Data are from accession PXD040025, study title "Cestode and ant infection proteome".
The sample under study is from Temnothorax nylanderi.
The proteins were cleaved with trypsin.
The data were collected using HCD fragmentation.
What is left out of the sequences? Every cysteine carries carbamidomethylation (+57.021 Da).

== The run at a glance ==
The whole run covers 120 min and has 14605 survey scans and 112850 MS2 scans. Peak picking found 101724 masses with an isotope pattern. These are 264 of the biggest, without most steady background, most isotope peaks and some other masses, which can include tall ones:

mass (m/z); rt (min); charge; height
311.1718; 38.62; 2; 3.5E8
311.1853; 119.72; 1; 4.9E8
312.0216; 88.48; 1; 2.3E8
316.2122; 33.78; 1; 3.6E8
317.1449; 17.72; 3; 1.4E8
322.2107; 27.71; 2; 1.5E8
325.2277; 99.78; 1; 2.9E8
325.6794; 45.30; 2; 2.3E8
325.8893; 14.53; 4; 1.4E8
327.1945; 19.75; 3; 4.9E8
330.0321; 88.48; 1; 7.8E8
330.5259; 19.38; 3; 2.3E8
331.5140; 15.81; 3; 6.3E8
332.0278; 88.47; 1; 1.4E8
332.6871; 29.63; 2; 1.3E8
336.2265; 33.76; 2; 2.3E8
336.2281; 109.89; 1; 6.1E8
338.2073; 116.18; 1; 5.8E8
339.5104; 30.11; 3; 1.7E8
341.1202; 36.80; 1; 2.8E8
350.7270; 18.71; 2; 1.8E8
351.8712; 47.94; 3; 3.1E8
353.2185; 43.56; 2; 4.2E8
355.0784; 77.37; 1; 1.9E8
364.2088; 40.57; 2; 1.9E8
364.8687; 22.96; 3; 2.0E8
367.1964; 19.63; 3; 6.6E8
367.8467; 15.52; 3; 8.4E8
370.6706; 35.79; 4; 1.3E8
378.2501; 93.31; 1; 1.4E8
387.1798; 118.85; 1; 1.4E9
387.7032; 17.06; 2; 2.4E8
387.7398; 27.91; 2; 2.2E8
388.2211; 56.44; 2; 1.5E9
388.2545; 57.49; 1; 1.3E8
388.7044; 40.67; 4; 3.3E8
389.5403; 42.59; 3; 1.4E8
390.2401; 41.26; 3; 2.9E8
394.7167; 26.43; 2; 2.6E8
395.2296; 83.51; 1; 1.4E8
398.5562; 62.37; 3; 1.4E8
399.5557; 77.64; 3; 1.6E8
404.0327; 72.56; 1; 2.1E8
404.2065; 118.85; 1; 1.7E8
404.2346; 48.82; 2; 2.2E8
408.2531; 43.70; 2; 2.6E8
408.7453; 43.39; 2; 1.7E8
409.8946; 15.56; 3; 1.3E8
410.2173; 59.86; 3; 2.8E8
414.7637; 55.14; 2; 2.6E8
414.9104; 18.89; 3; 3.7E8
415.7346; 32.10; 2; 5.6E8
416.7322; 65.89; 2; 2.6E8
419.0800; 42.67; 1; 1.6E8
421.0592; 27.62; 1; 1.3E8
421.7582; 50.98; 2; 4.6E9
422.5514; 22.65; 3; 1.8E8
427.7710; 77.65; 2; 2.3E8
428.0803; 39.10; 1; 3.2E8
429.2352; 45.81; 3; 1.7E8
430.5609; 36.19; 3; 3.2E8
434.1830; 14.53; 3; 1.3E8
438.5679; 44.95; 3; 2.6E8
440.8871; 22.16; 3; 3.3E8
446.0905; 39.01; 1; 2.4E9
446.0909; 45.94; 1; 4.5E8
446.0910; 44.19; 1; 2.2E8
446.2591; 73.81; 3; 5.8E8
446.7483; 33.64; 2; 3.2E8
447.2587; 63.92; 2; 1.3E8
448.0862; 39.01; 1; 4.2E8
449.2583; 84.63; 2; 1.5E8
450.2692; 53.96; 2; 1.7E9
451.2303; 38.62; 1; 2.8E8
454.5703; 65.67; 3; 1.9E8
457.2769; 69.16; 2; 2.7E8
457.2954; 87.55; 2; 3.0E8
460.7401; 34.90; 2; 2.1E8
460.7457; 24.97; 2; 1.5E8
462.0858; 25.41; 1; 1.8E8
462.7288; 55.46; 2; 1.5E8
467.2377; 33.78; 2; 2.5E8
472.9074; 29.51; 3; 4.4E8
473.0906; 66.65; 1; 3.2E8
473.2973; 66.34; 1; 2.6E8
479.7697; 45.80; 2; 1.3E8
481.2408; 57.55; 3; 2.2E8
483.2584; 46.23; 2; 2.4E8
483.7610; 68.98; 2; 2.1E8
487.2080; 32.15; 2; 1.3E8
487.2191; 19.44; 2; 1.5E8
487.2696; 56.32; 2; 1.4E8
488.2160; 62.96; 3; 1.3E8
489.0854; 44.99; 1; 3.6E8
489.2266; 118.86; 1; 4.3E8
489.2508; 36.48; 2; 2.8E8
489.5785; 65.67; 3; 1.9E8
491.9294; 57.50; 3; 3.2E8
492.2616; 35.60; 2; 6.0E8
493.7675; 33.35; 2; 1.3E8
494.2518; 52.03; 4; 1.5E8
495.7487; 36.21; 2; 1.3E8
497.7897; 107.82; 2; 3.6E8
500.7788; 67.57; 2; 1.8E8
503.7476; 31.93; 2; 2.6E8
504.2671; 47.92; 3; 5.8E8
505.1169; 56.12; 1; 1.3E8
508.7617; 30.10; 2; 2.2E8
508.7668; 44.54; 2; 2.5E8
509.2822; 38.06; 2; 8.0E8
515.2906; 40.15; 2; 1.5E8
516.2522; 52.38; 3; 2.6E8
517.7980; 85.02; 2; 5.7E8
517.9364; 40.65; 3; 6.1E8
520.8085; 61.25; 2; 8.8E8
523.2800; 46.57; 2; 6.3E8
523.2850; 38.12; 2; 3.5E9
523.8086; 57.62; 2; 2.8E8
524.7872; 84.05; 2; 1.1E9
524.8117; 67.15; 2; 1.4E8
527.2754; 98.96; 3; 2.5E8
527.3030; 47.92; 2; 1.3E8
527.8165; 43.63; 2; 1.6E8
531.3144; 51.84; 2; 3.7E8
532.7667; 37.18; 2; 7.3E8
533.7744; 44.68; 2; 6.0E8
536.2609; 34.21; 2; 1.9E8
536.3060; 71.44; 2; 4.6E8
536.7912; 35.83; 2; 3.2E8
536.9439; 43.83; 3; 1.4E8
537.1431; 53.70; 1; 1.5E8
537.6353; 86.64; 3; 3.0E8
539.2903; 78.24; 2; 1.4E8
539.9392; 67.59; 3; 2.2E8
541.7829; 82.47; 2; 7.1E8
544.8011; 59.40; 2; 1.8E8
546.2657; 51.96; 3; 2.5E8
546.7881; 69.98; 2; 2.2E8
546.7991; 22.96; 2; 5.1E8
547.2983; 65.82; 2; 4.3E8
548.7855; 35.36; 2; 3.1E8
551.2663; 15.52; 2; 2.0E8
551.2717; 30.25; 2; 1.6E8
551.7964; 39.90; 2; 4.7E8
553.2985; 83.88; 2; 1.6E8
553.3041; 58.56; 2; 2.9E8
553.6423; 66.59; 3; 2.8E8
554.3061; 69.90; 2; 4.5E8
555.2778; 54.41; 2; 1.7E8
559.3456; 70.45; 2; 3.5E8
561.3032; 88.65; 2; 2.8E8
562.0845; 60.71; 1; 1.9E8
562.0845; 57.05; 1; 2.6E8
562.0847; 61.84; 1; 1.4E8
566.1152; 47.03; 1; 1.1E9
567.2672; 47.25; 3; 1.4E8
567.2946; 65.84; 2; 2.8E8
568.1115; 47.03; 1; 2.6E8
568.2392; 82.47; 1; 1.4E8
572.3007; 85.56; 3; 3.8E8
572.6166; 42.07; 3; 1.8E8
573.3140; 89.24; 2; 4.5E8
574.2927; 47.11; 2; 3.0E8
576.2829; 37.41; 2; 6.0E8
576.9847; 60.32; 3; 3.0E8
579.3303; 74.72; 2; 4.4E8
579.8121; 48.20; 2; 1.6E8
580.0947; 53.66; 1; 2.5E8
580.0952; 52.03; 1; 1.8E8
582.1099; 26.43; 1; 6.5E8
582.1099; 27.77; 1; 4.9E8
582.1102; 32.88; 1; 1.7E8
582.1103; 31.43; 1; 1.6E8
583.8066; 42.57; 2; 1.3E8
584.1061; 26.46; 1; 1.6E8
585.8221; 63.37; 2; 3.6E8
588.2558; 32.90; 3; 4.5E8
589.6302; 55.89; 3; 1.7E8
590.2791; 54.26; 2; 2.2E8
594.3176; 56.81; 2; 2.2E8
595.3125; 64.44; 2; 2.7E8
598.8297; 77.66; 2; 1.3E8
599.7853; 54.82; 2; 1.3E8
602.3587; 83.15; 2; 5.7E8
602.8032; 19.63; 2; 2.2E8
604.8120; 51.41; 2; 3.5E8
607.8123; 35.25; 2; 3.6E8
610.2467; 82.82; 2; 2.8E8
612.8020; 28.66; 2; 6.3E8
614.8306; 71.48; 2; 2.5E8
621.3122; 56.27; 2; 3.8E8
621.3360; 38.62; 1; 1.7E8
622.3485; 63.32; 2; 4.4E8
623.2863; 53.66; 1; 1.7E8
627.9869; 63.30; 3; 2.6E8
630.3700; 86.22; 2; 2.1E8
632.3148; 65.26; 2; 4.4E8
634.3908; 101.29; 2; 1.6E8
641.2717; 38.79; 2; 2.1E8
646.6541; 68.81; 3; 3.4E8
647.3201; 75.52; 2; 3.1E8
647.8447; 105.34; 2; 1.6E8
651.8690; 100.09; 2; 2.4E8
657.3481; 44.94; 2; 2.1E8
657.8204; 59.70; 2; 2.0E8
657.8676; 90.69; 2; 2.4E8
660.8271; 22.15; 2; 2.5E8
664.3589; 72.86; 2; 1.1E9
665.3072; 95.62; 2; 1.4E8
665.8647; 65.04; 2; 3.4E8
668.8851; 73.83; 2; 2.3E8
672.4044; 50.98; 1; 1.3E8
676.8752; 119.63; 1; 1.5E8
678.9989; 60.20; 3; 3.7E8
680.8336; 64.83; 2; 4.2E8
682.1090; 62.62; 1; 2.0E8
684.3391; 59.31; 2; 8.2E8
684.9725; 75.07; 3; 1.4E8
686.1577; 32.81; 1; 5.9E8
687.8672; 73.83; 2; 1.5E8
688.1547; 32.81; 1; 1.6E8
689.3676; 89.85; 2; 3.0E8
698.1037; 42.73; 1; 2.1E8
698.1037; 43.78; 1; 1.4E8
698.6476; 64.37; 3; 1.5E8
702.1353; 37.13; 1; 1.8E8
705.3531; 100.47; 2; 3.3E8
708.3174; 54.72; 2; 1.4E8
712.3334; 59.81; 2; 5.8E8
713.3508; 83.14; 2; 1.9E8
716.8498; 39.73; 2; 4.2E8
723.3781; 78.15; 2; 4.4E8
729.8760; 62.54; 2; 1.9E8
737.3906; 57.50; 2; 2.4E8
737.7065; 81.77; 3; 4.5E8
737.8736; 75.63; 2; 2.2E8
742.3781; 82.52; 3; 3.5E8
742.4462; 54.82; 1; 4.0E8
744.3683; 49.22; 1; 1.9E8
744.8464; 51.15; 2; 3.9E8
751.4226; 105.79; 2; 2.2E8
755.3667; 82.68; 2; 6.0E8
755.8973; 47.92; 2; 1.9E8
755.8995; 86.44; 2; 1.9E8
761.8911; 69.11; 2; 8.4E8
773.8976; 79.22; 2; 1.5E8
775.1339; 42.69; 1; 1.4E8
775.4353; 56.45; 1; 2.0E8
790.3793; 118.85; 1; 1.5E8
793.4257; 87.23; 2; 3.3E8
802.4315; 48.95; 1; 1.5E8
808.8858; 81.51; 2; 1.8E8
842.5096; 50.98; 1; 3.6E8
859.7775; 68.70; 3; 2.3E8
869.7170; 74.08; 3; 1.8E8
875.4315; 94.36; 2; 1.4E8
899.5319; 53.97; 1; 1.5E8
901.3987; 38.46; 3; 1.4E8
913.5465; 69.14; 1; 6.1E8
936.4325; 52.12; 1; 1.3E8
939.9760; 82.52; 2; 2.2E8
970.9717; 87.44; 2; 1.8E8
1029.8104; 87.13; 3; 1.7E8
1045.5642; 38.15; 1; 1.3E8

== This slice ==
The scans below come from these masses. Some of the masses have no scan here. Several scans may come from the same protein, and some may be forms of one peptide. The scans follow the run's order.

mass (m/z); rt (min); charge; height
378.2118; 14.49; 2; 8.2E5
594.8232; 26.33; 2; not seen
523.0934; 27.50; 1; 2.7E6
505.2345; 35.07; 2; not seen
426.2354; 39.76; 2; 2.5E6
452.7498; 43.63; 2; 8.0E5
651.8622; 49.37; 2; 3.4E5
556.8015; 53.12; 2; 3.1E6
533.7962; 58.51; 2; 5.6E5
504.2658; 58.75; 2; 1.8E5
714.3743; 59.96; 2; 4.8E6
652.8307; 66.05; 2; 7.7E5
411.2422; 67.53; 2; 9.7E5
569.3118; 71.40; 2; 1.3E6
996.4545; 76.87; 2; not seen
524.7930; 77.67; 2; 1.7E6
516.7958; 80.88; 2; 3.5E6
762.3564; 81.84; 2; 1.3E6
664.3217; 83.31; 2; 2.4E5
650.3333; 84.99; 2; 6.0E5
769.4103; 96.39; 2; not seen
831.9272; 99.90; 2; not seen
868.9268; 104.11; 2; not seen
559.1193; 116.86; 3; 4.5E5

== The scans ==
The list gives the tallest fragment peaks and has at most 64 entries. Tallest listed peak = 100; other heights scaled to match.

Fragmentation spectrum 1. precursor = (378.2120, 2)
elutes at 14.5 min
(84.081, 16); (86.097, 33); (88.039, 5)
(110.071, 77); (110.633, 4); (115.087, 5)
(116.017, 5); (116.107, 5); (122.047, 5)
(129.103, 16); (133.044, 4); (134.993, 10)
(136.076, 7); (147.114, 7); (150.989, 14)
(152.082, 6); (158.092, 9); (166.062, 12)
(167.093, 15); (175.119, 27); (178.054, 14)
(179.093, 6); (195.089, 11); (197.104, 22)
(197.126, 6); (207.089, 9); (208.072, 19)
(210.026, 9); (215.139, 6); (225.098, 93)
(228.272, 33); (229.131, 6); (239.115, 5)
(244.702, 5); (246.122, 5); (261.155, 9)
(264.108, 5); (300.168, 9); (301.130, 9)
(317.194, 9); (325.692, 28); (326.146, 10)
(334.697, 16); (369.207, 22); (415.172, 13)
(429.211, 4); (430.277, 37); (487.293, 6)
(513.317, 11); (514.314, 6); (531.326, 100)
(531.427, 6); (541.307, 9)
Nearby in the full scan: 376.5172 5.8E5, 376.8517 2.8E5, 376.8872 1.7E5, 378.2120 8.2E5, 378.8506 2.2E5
Best hit: SHTLAAR [highly likely, 85%]; or none of these [less likely, 15%]
Source protein: acetyl-CoA C-acyltransferase (DBV15_10450, A0A4S2L2M5, Temnothorax longispinosus)
Labelled peaks: 531.326 y5 | 225.098 b2 | 110.071 H immonium | 430.277 y4 | 86.097 L/I immonium | 325.692 y6-H2O^2+ | 175.119 y1 | 197.104 a2 | 369.207 prec-H2O^2+ | 334.697 y6^2+ | 513.317 y5-H2O | 326.146 b3 | 317.194 y3 | 158.092 y1-NH3 | 207.089 b2-H2O | 300.168 y3-NH3 | 229.131 y2-NH3 | 215.139 internal TL | 239.115 internal HT

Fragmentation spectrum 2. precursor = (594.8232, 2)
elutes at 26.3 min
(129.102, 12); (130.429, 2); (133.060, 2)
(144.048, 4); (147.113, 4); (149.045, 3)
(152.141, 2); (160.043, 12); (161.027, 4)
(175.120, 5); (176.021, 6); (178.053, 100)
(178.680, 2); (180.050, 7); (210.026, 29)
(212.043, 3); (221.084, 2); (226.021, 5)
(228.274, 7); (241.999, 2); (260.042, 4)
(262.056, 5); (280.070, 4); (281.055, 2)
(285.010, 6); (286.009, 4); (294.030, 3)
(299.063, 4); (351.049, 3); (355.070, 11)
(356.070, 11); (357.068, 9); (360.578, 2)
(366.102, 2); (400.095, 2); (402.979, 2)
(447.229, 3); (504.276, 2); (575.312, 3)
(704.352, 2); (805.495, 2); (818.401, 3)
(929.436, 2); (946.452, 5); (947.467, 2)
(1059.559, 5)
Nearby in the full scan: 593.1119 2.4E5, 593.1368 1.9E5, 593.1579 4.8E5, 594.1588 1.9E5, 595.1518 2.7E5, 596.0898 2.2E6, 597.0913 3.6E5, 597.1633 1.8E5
Best hit: KLQNEADTLR via the M+1 peak [highly likely, 90%]
Source protein: Probable prefoldin subunit 6 (LOC112458040, A0A6J1Q6A2, Temnothorax curvispinosus)
Labelled peaks: 946.452 y8 | 175.120 y1 | 1059.559 y9 | 818.401 y7 | 575.312 y5 | 704.352 y6 | 929.436 y8-NH3 | 504.276 y4

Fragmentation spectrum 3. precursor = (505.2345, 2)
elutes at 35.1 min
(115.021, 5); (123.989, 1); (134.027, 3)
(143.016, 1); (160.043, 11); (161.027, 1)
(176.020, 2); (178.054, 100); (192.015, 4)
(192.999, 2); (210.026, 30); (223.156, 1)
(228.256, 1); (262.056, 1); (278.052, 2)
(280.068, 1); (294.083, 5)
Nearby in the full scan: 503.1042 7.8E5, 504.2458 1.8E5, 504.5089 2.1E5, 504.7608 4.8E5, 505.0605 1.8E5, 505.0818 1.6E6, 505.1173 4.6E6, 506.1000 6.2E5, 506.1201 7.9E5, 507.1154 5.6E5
Best hit: EQDDYALR [about even, 60%]; or none of these [about even, 40%]
Source protein: acetyl-CoA C-acyltransferase (DBV15_10450, A0A4S2L2M5, Temnothorax longispinosus), if the peptide is right
Labelled peaks: nothing assigned

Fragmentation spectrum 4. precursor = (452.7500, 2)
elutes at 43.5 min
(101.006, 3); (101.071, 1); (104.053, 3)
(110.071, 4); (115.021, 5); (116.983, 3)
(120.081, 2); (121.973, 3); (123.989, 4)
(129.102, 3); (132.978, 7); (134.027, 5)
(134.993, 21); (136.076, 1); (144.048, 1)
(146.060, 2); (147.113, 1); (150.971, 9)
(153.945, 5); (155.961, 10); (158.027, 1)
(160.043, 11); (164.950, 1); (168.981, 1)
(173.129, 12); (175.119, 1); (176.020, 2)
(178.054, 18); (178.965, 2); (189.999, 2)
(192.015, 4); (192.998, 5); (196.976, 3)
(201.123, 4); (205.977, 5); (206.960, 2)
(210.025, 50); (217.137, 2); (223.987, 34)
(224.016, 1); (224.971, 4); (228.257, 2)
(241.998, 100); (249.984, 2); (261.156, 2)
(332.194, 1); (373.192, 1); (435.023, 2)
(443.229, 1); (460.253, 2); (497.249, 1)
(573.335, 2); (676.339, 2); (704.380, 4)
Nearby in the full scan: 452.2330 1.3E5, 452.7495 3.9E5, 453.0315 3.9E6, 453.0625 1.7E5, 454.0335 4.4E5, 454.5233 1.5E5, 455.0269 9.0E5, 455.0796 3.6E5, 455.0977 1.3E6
Best hit: SLMLQANK [highly likely, 90%]
Source protein: acetyl-CoA C-acyltransferase (DBV15_10450, A0A4S2L2M5, Temnothorax longispinosus)
Labelled peaks: 173.129 a2 | 201.123 b2 | 704.380 y6 | 129.102 y1-H2O | 104.053 M immonium | 573.335 y5 | 261.156 y2 | 460.253 y4 | 147.113 y1 | 332.194 y3 | 443.229 y4-NH3 | 101.071 Q immonium

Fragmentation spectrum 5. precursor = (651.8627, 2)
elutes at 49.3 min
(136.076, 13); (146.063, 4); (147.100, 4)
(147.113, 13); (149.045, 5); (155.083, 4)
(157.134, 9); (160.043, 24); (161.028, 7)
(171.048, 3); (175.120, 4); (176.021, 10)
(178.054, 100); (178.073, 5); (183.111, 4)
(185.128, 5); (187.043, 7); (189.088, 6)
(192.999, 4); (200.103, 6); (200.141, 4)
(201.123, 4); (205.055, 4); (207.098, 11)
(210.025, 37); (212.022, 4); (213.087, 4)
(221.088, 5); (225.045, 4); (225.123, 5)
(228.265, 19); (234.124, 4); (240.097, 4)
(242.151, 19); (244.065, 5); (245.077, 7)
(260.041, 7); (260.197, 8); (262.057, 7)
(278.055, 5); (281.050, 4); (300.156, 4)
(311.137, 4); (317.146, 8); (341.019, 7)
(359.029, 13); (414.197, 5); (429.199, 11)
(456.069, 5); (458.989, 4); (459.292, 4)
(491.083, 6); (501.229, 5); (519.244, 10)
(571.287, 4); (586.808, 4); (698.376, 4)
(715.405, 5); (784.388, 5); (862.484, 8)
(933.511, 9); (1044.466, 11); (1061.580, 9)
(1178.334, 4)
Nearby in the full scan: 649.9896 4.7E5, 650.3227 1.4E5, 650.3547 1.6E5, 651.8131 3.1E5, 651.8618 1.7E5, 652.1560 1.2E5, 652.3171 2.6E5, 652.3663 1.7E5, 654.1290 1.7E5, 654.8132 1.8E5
Best hit: LQQAFQQAQIK [highly likely, 95%]
Source protein: Probable prefoldin subunit 6 (LOC112458040, A0A6J1Q6A2, Temnothorax curvispinosus)
Labelled peaks: 242.151 b2 | 147.113 y1 | 933.511 y8 | 1061.580 y9 | 260.197 y2 | 862.484 y7 | 225.123 b2-NH3 | 715.405 y6 | 459.292 y4 | 571.287 b5-NH3 | 586.808 y10-NH3^2+ | 698.376 y6-NH3

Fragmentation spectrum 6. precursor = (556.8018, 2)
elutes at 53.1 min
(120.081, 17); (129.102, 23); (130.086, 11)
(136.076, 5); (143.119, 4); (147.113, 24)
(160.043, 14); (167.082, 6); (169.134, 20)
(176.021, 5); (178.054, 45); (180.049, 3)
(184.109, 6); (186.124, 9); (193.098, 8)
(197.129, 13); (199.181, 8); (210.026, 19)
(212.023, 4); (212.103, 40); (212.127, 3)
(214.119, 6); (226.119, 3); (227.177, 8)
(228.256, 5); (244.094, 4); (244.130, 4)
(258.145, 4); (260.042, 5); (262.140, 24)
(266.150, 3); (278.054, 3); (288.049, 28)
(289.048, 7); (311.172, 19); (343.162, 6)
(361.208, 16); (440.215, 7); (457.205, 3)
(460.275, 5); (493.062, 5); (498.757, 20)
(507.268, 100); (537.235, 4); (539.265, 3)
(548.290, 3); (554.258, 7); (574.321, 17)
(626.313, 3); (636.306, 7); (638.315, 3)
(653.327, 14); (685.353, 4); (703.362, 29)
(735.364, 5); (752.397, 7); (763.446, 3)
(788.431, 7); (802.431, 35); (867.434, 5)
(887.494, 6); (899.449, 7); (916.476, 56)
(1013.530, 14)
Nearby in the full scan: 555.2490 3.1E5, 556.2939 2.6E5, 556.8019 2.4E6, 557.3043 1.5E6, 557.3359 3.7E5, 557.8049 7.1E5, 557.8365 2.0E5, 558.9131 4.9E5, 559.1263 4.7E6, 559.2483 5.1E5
Best hit: VPNVENVVDK [almost certain, 99%]
Source protein: acetyl-CoA C-acyltransferase (DBV15_10450, A0A4S2L2M5, Temnothorax longispinosus)
Labelled peaks: 507.268 y9^2+ | 916.476 y8 | 212.103 internal PN | 802.431 y7 | 703.362 y6 | 262.140 y2 | 147.113 y1 | 129.102 y1-H2O | 169.134 a2 | 498.757 y9-NH3^2+ | 311.172 b3 | 574.321 y5 | 361.208 y3 | 653.327 b6 | 1013.530 y9 | 197.129 b2 | 130.086 y1-NH3 | 186.124 internal NV-CO | 440.215 internal PNVE | 636.306 b6-NH3 | 899.449 y8-NH3 | 554.258 internal PNVEN | 752.397 b7 | 184.109 internal PN-CO | 214.119 internal NV | 343.162 internal NVE | 735.364 b7-NH3 | 460.275 y4 | 244.130 y2-H2O | 685.353 y6-H2O | 244.094 internal EN | 548.290 prec-NH3^2+ | 457.205 internal NVEN

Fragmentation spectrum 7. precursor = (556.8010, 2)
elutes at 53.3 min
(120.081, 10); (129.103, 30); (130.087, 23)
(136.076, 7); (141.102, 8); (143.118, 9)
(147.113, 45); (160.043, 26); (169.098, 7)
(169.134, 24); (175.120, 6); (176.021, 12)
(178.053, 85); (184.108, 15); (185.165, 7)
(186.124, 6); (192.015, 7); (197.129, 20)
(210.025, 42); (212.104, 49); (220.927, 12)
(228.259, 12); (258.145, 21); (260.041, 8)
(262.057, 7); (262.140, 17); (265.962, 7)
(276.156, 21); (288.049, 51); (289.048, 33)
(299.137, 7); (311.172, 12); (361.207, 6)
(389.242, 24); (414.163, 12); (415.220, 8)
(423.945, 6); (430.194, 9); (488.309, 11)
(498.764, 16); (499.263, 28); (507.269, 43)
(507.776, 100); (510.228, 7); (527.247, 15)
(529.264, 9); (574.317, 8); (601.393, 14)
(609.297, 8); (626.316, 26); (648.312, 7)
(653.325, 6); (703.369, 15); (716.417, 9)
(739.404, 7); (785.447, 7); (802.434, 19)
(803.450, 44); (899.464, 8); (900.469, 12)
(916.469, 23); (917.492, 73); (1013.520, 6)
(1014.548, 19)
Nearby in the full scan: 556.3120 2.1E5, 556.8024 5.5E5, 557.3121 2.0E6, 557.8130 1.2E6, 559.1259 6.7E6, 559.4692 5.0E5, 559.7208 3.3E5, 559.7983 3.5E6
The same precursor as scan 6 and at about the same time. The peaks in common include scan 6's y2, y3, y5, y6, y7, y8, y9 and y9^2+.
Best hit: VPNVENVVDK [almost certain, 99%]
Source protein: acetyl-CoA C-acyltransferase (DBV15_10450, A0A4S2L2M5, Temnothorax longispinosus)
Labelled peaks: 147.113 y1 | 507.269 y9^2+ | 129.103 y1-H2O | 169.134 a2 | 130.087 y1-NH3 | 916.469 y8 | 197.129 b2 | 802.434 y7 | 262.140 y2 | 703.369 y6 | 311.172 b3 | 899.464 y8-NH3 | 574.317 y5 | 653.325 b6 | 361.207 y3 | 1013.520 y9

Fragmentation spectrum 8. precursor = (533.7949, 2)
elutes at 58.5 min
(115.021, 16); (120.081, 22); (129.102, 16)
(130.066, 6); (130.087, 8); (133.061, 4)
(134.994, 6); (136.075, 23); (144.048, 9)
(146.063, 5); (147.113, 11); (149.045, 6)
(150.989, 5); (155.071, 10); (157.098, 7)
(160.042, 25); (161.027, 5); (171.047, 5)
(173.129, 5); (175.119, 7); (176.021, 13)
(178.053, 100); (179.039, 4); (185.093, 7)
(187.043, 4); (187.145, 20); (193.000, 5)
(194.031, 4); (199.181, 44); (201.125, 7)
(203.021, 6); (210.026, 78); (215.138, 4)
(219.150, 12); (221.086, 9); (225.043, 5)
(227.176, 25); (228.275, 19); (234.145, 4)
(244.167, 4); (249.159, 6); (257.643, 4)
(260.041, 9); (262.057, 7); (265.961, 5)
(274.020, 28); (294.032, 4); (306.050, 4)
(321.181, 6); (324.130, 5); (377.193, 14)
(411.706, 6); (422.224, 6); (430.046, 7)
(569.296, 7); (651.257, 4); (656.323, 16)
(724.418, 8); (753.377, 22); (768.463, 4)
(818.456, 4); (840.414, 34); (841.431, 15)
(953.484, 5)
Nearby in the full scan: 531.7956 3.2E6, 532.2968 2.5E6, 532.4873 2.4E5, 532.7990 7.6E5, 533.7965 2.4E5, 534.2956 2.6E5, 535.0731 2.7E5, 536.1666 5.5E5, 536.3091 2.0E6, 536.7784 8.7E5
Best hit: LLSPSFTSSK [almost certain, 99%]
Source protein: a variant or close relative of Cytochrome P450 9e2 (DBV15_05364, A0A4S2L224, Temnothorax longispinosus)
Labelled peaks: 199.181 a2 | 840.414 y8 | 227.176 b2 | 120.081 F immonium | 753.377 y7 | 129.102 y1-H2O | 656.323 y6 | 377.193 y7^2+ | 147.113 y1 | 130.087 y1-NH3 | 569.296 y5 | 422.224 y4 | 411.706 y8-H2O^2+ | 321.181 y3 | 953.484 y9 | 234.145 y2

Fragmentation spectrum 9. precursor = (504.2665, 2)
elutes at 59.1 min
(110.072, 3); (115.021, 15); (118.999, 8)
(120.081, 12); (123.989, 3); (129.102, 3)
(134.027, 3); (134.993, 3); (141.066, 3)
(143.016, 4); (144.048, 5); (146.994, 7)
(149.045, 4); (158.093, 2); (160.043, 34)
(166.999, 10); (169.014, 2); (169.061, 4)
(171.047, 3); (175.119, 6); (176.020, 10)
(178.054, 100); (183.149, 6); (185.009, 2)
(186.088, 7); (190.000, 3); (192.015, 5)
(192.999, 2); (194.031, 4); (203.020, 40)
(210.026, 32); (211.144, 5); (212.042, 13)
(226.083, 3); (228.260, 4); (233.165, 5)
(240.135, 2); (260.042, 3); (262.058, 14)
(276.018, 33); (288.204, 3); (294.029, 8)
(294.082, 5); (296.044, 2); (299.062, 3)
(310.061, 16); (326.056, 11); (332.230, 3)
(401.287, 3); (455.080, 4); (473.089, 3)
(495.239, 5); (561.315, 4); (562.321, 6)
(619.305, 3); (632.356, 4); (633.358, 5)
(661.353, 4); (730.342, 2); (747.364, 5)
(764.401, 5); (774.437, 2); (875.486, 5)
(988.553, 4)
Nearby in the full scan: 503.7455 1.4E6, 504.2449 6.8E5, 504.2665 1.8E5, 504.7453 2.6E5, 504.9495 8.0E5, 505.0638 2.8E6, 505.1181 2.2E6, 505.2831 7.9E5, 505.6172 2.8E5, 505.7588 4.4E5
Best hit: FLQLDESR [highly likely, 90%]
Source protein: Cytosolic purine 5'-nucleotidase isoform X1 (LOC112462656, A0A6J1QP97, Temnothorax curvispinosus)
Labelled peaks: 120.081 F immonium | 175.119 y1 | 747.364 y6 | 233.165 a2 | 619.305 y5 | 158.093 y1-NH3 | 730.342 y6-NH3

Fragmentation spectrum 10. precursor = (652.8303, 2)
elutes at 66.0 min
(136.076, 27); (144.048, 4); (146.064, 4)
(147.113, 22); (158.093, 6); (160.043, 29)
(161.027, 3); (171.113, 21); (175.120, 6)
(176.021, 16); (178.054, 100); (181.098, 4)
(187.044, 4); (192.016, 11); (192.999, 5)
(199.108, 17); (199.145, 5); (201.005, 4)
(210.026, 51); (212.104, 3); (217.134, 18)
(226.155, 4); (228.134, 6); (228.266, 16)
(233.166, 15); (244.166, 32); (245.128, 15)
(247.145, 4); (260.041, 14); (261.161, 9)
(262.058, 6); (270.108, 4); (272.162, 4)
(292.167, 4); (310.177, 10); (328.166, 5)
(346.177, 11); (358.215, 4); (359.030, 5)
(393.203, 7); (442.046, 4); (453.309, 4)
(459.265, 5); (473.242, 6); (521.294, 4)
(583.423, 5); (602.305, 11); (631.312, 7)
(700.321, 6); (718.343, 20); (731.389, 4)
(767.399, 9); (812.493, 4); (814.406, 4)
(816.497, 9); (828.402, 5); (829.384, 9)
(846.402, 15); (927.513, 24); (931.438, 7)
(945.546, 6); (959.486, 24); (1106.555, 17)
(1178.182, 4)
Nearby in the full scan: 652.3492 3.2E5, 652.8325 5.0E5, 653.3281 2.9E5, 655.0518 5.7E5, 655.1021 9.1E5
Best hit: TPFLQSGTYYK [almost certain, 99%]
Source protein: acetyl-CoA C-acyltransferase (DBV15_10450, A0A4S2L2M5, Temnothorax longispinosus)
Labelled peaks: 136.076 Y immonium | 959.486 y8 | 147.113 y1 | 171.113 a2 | 718.343 y6 | 199.108 b2 | 1106.555 y9 | 846.402 y7 | 346.177 b3 | 602.305 y10^2+ | 310.177 y2 | 631.312 y5 | 473.242 y3 | 328.166 b3-H2O | 459.265 b4 | 358.215 internal PFL | 181.098 b2-H2O | 814.406 b8-H2O | 292.167 y2-H2O

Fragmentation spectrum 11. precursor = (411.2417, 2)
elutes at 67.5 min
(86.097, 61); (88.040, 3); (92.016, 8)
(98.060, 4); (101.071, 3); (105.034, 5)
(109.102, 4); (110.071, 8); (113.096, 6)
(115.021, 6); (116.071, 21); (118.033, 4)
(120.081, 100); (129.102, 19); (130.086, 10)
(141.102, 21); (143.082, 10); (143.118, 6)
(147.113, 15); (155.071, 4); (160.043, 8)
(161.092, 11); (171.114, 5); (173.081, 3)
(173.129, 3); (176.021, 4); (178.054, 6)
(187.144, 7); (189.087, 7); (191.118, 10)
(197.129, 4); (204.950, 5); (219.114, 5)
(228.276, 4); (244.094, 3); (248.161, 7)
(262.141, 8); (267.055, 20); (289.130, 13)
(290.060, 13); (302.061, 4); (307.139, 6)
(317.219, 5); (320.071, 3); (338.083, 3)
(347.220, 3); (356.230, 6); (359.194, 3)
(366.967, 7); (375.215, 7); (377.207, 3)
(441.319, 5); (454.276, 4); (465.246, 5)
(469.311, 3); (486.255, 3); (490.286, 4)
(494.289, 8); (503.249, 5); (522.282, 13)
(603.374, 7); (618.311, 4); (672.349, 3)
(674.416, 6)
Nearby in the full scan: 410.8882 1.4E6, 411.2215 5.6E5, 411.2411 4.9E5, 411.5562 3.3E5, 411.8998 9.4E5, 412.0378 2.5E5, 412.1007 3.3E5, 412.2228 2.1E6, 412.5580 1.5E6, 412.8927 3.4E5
Best hit: FALLETK [almost certain, 99%]
Source protein: Cytochrome P450 9e2 (DBV15_05364, A0A4S2L224, Temnothorax longispinosus)
Labelled peaks: 120.081 F immonium | 86.097 L/I immonium | 129.102 y1-H2O | 147.113 y1 | 191.118 a2 | 130.086 y1-NH3 | 248.161 y2 | 603.374 y5 | 674.416 y6 | 219.114 b2 | 490.286 y4 | 359.194 y3-H2O | 377.207 y3

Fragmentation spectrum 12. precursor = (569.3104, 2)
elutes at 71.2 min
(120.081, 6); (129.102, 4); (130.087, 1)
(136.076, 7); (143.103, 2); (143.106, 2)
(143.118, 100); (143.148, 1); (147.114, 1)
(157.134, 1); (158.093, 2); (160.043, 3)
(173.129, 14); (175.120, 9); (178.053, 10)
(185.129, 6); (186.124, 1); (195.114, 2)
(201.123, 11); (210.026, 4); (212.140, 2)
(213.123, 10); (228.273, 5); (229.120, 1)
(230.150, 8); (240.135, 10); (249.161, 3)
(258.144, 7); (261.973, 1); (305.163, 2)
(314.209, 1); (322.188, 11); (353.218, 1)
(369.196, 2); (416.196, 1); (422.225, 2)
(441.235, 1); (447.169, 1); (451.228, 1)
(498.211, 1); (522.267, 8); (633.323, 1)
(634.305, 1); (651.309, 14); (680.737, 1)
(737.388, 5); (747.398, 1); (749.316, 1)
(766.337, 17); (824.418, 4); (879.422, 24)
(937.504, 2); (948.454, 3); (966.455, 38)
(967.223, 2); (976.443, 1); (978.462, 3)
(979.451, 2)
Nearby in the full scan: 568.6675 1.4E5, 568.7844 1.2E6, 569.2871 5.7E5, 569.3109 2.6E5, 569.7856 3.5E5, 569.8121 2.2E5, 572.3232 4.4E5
Best hit: SLLSPAFTSSK [less likely, 35%]; or SILSPAFTSSK [less likely, 35%]; or none of these [less likely, 30%]
Leucine and isoleucine cannot be told apart here.
Source protein: Cytochrome P450 9e2 (DBV15_05364, A0A4S2L224, Temnothorax longispinosus), if the peptide is right
Labelled peaks, taking the likeliest candidate: 173.129 a2 | 201.123 b2 | 120.081 F immonium | 737.388 y7 | 824.418 y8 | 129.102 y1-H2O | 422.225 y4 | 369.196 y7^2+ | 937.504 y9 | 130.087 y1-NH3 | 147.114 y1 | 314.209 b3

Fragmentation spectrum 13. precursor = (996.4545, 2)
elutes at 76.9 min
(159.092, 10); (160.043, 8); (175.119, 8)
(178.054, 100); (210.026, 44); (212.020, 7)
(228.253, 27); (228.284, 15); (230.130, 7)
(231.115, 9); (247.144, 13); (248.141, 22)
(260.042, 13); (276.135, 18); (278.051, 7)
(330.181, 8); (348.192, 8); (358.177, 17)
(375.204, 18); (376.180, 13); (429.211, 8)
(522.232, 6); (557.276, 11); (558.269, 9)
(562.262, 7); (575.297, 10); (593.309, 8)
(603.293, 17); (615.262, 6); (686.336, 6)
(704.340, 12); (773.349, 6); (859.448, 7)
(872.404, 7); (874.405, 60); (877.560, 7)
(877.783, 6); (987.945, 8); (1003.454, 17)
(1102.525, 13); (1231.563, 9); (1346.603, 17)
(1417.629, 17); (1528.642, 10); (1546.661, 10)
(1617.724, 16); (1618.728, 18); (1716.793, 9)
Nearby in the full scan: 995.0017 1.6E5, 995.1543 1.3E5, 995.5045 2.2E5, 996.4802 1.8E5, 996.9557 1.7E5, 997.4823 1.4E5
Best hit: QFVAEADEVEPGTEWER [almost certain, 99%]
Source protein: Clathrin light chain (LOC112463164, A0A6J1QRP5, Temnothorax curvispinosus)
Labelled peaks: 874.405 y7 | 248.141 a2 | 276.135 b2 | 375.204 b3 | 1618.728 y14 isotope | 1417.629 y12 | 1003.454 y8 | 358.177 b3-NH3 | 1346.603 y11 | 1617.724 y14 | 1102.525 y9 | 247.144 internal FV | 557.276 b5-H2O | 159.092 W immonium | 1528.642 y13-H2O | 1546.661 y13 | 1231.563 y10 | 1716.793 y15 | 175.119 y1 | 987.945 prec-NH3^2+ | 429.211 b4-NH3

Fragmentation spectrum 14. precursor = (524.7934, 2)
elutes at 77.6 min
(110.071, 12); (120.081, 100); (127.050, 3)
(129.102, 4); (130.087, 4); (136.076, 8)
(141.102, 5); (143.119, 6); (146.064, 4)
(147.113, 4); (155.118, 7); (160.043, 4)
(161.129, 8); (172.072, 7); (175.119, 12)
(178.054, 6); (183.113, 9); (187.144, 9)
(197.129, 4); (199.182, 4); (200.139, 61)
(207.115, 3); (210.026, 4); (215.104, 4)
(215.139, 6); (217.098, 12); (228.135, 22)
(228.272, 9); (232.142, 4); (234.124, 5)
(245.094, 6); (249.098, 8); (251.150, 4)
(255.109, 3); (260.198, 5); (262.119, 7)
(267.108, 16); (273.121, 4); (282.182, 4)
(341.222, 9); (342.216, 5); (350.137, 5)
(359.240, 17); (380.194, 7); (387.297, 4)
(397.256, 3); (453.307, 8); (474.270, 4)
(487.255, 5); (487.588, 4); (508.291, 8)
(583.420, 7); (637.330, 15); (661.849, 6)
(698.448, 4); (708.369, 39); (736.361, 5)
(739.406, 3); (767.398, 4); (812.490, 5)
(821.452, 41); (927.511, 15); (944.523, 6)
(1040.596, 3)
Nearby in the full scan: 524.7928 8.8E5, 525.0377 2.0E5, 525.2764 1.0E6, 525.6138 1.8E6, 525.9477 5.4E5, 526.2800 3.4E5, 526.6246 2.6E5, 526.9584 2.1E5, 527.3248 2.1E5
Best hit: NLLAYDLAR [almost certain, 99%]
Source protein: acetyl-CoA C-acyltransferase (DBV15_10450, A0A4S2L2M5, Temnothorax longispinosus)
Labelled peaks: 200.139 a2 | 821.452 y7 | 708.369 y6 | 228.135 b2 | 359.240 y3 | 637.330 y5 | 175.119 y1 | 341.222 b3 | 136.076 Y immonium | 350.137 internal AYD | 342.216 y3-NH3 | 474.270 y4

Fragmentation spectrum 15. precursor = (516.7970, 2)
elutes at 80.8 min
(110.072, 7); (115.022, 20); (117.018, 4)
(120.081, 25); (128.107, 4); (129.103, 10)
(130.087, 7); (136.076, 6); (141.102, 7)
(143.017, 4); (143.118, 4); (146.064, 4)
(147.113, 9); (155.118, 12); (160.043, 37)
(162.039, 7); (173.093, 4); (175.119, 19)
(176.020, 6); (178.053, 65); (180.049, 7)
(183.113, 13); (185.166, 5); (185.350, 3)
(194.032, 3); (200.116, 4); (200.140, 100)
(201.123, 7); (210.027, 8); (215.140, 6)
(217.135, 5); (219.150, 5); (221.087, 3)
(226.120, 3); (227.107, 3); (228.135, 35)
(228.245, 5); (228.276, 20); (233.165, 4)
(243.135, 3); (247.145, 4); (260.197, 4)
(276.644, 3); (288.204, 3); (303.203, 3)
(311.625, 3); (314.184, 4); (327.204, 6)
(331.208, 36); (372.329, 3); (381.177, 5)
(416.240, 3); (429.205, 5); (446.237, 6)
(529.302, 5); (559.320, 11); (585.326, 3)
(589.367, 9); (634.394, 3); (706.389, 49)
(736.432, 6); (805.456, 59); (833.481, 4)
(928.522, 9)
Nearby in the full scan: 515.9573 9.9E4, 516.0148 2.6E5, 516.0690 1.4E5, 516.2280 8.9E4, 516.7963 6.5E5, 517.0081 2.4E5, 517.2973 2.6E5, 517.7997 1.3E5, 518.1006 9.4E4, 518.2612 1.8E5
Best hit: NIVFIDGVR [almost certain, 99%]
Source protein: acetyl-CoA C-acyltransferase (DBV15_10450, A0A4S2L2M5, Temnothorax longispinosus)
Labelled peaks: 200.140 a2 | 805.456 y7 | 706.389 y6 | 331.208 y3 | 228.135 b2 | 120.081 F immonium | 175.119 y1 | 559.320 y5 | 446.237 y4 | 327.204 b3 | 219.150 internal VF-CO | 429.205 y4-NH3 | 247.145 internal VF | 314.184 y3-NH3

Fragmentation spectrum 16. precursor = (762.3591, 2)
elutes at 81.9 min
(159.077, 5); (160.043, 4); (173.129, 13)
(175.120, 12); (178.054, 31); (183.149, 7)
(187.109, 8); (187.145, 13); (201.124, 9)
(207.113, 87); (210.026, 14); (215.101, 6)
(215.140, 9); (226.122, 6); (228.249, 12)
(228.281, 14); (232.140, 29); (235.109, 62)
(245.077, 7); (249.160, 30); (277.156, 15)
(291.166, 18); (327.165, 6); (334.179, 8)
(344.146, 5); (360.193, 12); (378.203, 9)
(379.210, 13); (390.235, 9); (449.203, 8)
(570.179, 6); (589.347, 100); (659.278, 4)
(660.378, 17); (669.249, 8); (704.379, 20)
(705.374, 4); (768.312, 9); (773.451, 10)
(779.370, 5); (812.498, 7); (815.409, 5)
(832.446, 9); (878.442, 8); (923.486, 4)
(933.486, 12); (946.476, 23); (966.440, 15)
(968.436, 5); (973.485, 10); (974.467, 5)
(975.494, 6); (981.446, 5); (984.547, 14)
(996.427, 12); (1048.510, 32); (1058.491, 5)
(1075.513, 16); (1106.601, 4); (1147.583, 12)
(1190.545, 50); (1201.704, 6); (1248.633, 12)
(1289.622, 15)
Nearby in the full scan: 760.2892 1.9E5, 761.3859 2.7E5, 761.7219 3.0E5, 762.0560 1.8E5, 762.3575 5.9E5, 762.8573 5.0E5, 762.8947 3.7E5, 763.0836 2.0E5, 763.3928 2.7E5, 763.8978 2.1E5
Best hit: SFVDENQDPLFGR [almost certain, 99%]
Source protein: Cytochrome P450 9e2 (DBV15_05364, A0A4S2L224, Temnothorax longispinosus)
Labelled peaks: 589.347 y5 | 207.113 a2 | 235.109 b2 | 1190.545 y10 | 232.140 y2 | 946.476 y8 | 704.379 y6 | 1075.513 y9 | 1289.622 y11 | 379.210 y3 | 175.120 y1 | 334.179 b3 | 187.109 internal VD-CO | 449.203 b4 | 245.077 internal DE | 215.101 internal VD | 1058.491 y9-NH3 | 815.409 y7-NH3 | 344.146 internal VDE
Apparently also in the isolation window: LYTVDCLGNVVSGK, 2+, precursor 762.89. Ions: 277.156 b2 | 291.166 y3 | 378.203 b3 | 390.235 y4 | 773.451 y8 | 933.486 y9 | 1048.510 y10 | 1147.583 y11 | 1248.633 y12

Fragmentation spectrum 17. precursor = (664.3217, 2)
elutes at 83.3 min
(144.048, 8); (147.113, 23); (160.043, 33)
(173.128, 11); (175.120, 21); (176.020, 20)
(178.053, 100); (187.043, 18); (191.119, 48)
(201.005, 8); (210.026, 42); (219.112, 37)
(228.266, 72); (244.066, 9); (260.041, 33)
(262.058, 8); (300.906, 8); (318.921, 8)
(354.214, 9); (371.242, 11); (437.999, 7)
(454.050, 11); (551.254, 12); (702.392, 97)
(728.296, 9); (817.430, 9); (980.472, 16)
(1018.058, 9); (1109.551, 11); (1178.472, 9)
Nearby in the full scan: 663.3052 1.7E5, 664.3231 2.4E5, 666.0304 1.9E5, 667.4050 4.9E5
Best hit: AFEYDPSFPVR [highly likely, 95%]
Source protein: Cytosolic purine 5'-nucleotidase isoform X1 (LOC112462656, A0A6J1QP97, Temnothorax curvispinosus)
Labelled peaks: 702.392 y6 | 191.119 a2 | 219.112 b2 | 175.120 y1 | 980.472 y8 | 371.242 y3 | 354.214 y3-NH3 | 817.430 y7

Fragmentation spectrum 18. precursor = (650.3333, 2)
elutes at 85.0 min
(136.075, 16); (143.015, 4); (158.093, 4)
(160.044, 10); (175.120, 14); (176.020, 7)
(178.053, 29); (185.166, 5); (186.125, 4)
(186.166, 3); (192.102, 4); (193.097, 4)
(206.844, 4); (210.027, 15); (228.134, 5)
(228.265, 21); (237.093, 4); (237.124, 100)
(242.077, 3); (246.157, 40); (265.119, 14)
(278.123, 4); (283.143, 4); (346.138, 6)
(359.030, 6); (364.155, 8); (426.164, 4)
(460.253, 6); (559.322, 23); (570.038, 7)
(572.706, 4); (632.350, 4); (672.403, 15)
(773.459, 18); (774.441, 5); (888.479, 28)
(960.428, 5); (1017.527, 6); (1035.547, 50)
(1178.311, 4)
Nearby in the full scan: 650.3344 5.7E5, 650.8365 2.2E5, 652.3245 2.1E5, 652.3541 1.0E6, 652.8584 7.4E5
Best hit: TYFDTIVVDAR [almost certain, 99%]
Source protein: Cytosolic purine 5'-nucleotidase isoform X1 (LOC112462656, A0A6J1QP97, Temnothorax curvispinosus)
Labelled peaks: 237.124 a2 | 1035.547 y9 | 246.157 y2 | 888.479 y8 | 559.322 y5 | 773.459 y7 | 136.075 Y immonium | 672.403 y6 | 265.119 b2 | 175.120 y1 | 460.253 y4 | 426.164 internal YFD | 158.093 y1-NH3

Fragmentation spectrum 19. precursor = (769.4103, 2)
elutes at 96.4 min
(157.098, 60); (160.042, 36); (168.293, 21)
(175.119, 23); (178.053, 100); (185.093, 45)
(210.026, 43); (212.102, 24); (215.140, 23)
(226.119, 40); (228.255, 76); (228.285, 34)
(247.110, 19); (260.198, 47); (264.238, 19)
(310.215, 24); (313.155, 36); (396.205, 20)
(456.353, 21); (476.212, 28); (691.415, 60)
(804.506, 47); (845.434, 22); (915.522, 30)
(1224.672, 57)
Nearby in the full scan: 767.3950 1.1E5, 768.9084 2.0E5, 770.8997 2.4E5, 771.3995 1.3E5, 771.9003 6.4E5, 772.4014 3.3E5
Best hit: SPQYEQLGFNLLK via the M+1 peak [almost certain, 99%]
Source protein: Cytosolic purine 5'-nucleotidase isoform X1 (LOC112462656, A0A6J1QP97, Temnothorax curvispinosus)
Labelled peaks: 157.098 a2 | 691.415 y6 | 1224.672 y10 | 260.198 y2 | 804.506 y7 | 185.093 b2 | 226.119 internal PQ | 313.155 b3 | 915.522 y8-NH3 | 476.212 b4

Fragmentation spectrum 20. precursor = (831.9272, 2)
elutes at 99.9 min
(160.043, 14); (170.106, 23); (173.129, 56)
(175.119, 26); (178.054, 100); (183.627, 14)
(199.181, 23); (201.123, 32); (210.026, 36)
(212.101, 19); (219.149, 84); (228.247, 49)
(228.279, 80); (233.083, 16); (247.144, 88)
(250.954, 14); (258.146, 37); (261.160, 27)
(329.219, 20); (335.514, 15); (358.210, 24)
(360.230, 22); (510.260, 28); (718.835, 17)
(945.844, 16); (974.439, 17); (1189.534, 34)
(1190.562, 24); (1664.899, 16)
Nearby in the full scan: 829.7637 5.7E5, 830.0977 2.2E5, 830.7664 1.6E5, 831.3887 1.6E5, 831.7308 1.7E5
Best hit: VFLLTNSDYVFTDK via the M+1 peak [highly likely, 90%]
Source protein: Cytosolic purine 5'-nucleotidase isoform X1 (LOC112462656, A0A6J1QP97, Temnothorax curvispinosus)
Labelled peaks: 247.144 b2 | 219.149 a2 | 1189.534 y10 | 510.260 y4 | 360.230 b3 | 974.439 y8

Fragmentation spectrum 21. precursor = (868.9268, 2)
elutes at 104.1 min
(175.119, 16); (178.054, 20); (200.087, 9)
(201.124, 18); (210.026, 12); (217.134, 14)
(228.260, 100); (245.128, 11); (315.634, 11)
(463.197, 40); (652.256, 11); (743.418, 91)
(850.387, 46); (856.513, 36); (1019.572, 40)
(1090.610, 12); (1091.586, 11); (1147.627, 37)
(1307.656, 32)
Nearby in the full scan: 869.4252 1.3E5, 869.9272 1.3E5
Best hit: DSLNCGAYLPFGLGPR [highly likely, 90%]
Source protein: Cytochrome P450 9e2 (DBV15_05364, A0A4S2L224, Temnothorax longispinosus)
Labelled peaks: 743.418 y7 | 1019.572 y9 | 1147.627 y11 | 856.513 y8 | 1307.656 y12 | 201.124 internal SL | 175.119 y1 | 217.134 internal PF-CO | 1090.610 y10 | 245.128 internal PF

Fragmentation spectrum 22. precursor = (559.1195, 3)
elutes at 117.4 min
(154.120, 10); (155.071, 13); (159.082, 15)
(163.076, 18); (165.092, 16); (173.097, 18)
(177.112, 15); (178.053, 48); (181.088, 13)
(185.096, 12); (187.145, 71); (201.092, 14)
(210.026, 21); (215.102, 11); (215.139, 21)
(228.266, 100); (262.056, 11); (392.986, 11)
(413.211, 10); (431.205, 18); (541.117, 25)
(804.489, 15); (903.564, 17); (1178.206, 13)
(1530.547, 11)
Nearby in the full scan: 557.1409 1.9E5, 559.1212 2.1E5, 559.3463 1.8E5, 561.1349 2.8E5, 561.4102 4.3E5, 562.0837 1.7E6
Best hit: none found

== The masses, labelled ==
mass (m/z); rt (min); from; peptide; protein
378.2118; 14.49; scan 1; SHTLAAR; acetyl-CoA C-acyltransferase (A0A4S2L2M5)
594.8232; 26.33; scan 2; KLQNEADTLR via the M+1 peak; Probable prefoldin subunit 6 (A0A6J1Q6A2)
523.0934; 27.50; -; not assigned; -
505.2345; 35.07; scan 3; EQDDYALR (uncertain); acetyl-CoA C-acyltransferase (A0A4S2L2M5), if the peptide is right
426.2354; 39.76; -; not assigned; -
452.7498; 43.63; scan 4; SLMLQANK; acetyl-CoA C-acyltransferase (A0A4S2L2M5)
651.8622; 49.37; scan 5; LQQAFQQAQIK; Probable prefoldin subunit 6 (A0A6J1Q6A2)
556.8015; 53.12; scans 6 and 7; VPNVENVVDK; acetyl-CoA C-acyltransferase (A0A4S2L2M5)
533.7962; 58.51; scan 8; LLSPSFTSSK; a variant or close relative of Cytochrome P450 9e2 (A0A4S2L224)
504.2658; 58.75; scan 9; FLQLDESR; Cytosolic purine 5'-nucleotidase isoform X1 (A0A6J1QP97)
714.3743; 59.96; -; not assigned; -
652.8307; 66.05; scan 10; TPFLQSGTYYK; acetyl-CoA C-acyltransferase (A0A4S2L2M5)
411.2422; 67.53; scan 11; FALLETK; Cytochrome P450 9e2 (A0A4S2L224)
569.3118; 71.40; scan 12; SLLSPAFTSSK (only a guess); Cytochrome P450 9e2 (A0A4S2L224), if the peptide is right
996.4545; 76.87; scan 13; QFVAEADEVEPGTEWER; Clathrin light chain (A0A6J1QRP5)
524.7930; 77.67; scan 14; NLLAYDLAR; acetyl-CoA C-acyltransferase (A0A4S2L2M5)
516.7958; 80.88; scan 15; NIVFIDGVR; acetyl-CoA C-acyltransferase (A0A4S2L2M5)
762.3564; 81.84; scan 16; SFVDENQDPLFGR; Cytochrome P450 9e2 (A0A4S2L224)
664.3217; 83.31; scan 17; AFEYDPSFPVR; Cytosolic purine 5'-nucleotidase isoform X1 (A0A6J1QP97)
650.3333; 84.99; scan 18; TYFDTIVVDAR; Cytosolic purine 5'-nucleotidase isoform X1 (A0A6J1QP97)
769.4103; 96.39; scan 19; SPQYEQLGFNLLK via the M+1 peak; Cytosolic purine 5'-nucleotidase isoform X1 (A0A6J1QP97)
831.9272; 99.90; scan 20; VFLLTNSDYVFTDK via the M+1 peak; Cytosolic purine 5'-nucleotidase isoform X1 (A0A6J1QP97)
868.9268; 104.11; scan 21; DSLNCGAYLPFGLGPR; Cytochrome P450 9e2 (A0A4S2L224)
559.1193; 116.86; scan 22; not assigned; -

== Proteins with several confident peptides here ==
- Scans 1, 4, 6, 7, 10, 14 and 15: 6 peptides of acetyl-CoA C-acyltransferase (DBV15_10450, A0A4S2L2M5, Temnothorax longispinosus). These scans cover residues 43-71, 171-178, 238-244 and 259-268 of its 467 residues. Scan 3 may belong here too.
- Scans 2 and 5: 2 peptides of Probable prefoldin subunit 6 (LOC112458040, A0A6J1Q6A2, Temnothorax curvispinosus). These scans cover residues 8-17 and 111-121 of its 129 residues.
- Scans 8, 11, 16 and 21: 4 peptides of Cytochrome P450 9e2 (DBV15_05364, A0A4S2L224, Temnothorax longispinosus) or of its close relatives. Scan 12 may belong here too.
- Scans 9, 17, 18, 19 and 20: 5 peptides of Cytosolic purine 5'-nucleotidase isoform X1 (LOC112462656, A0A6J1QP97, Temnothorax curvispinosus). These scans cover residues 162-174, 188-198, 241-248, 345-358 and 381-391 of its 678 residues.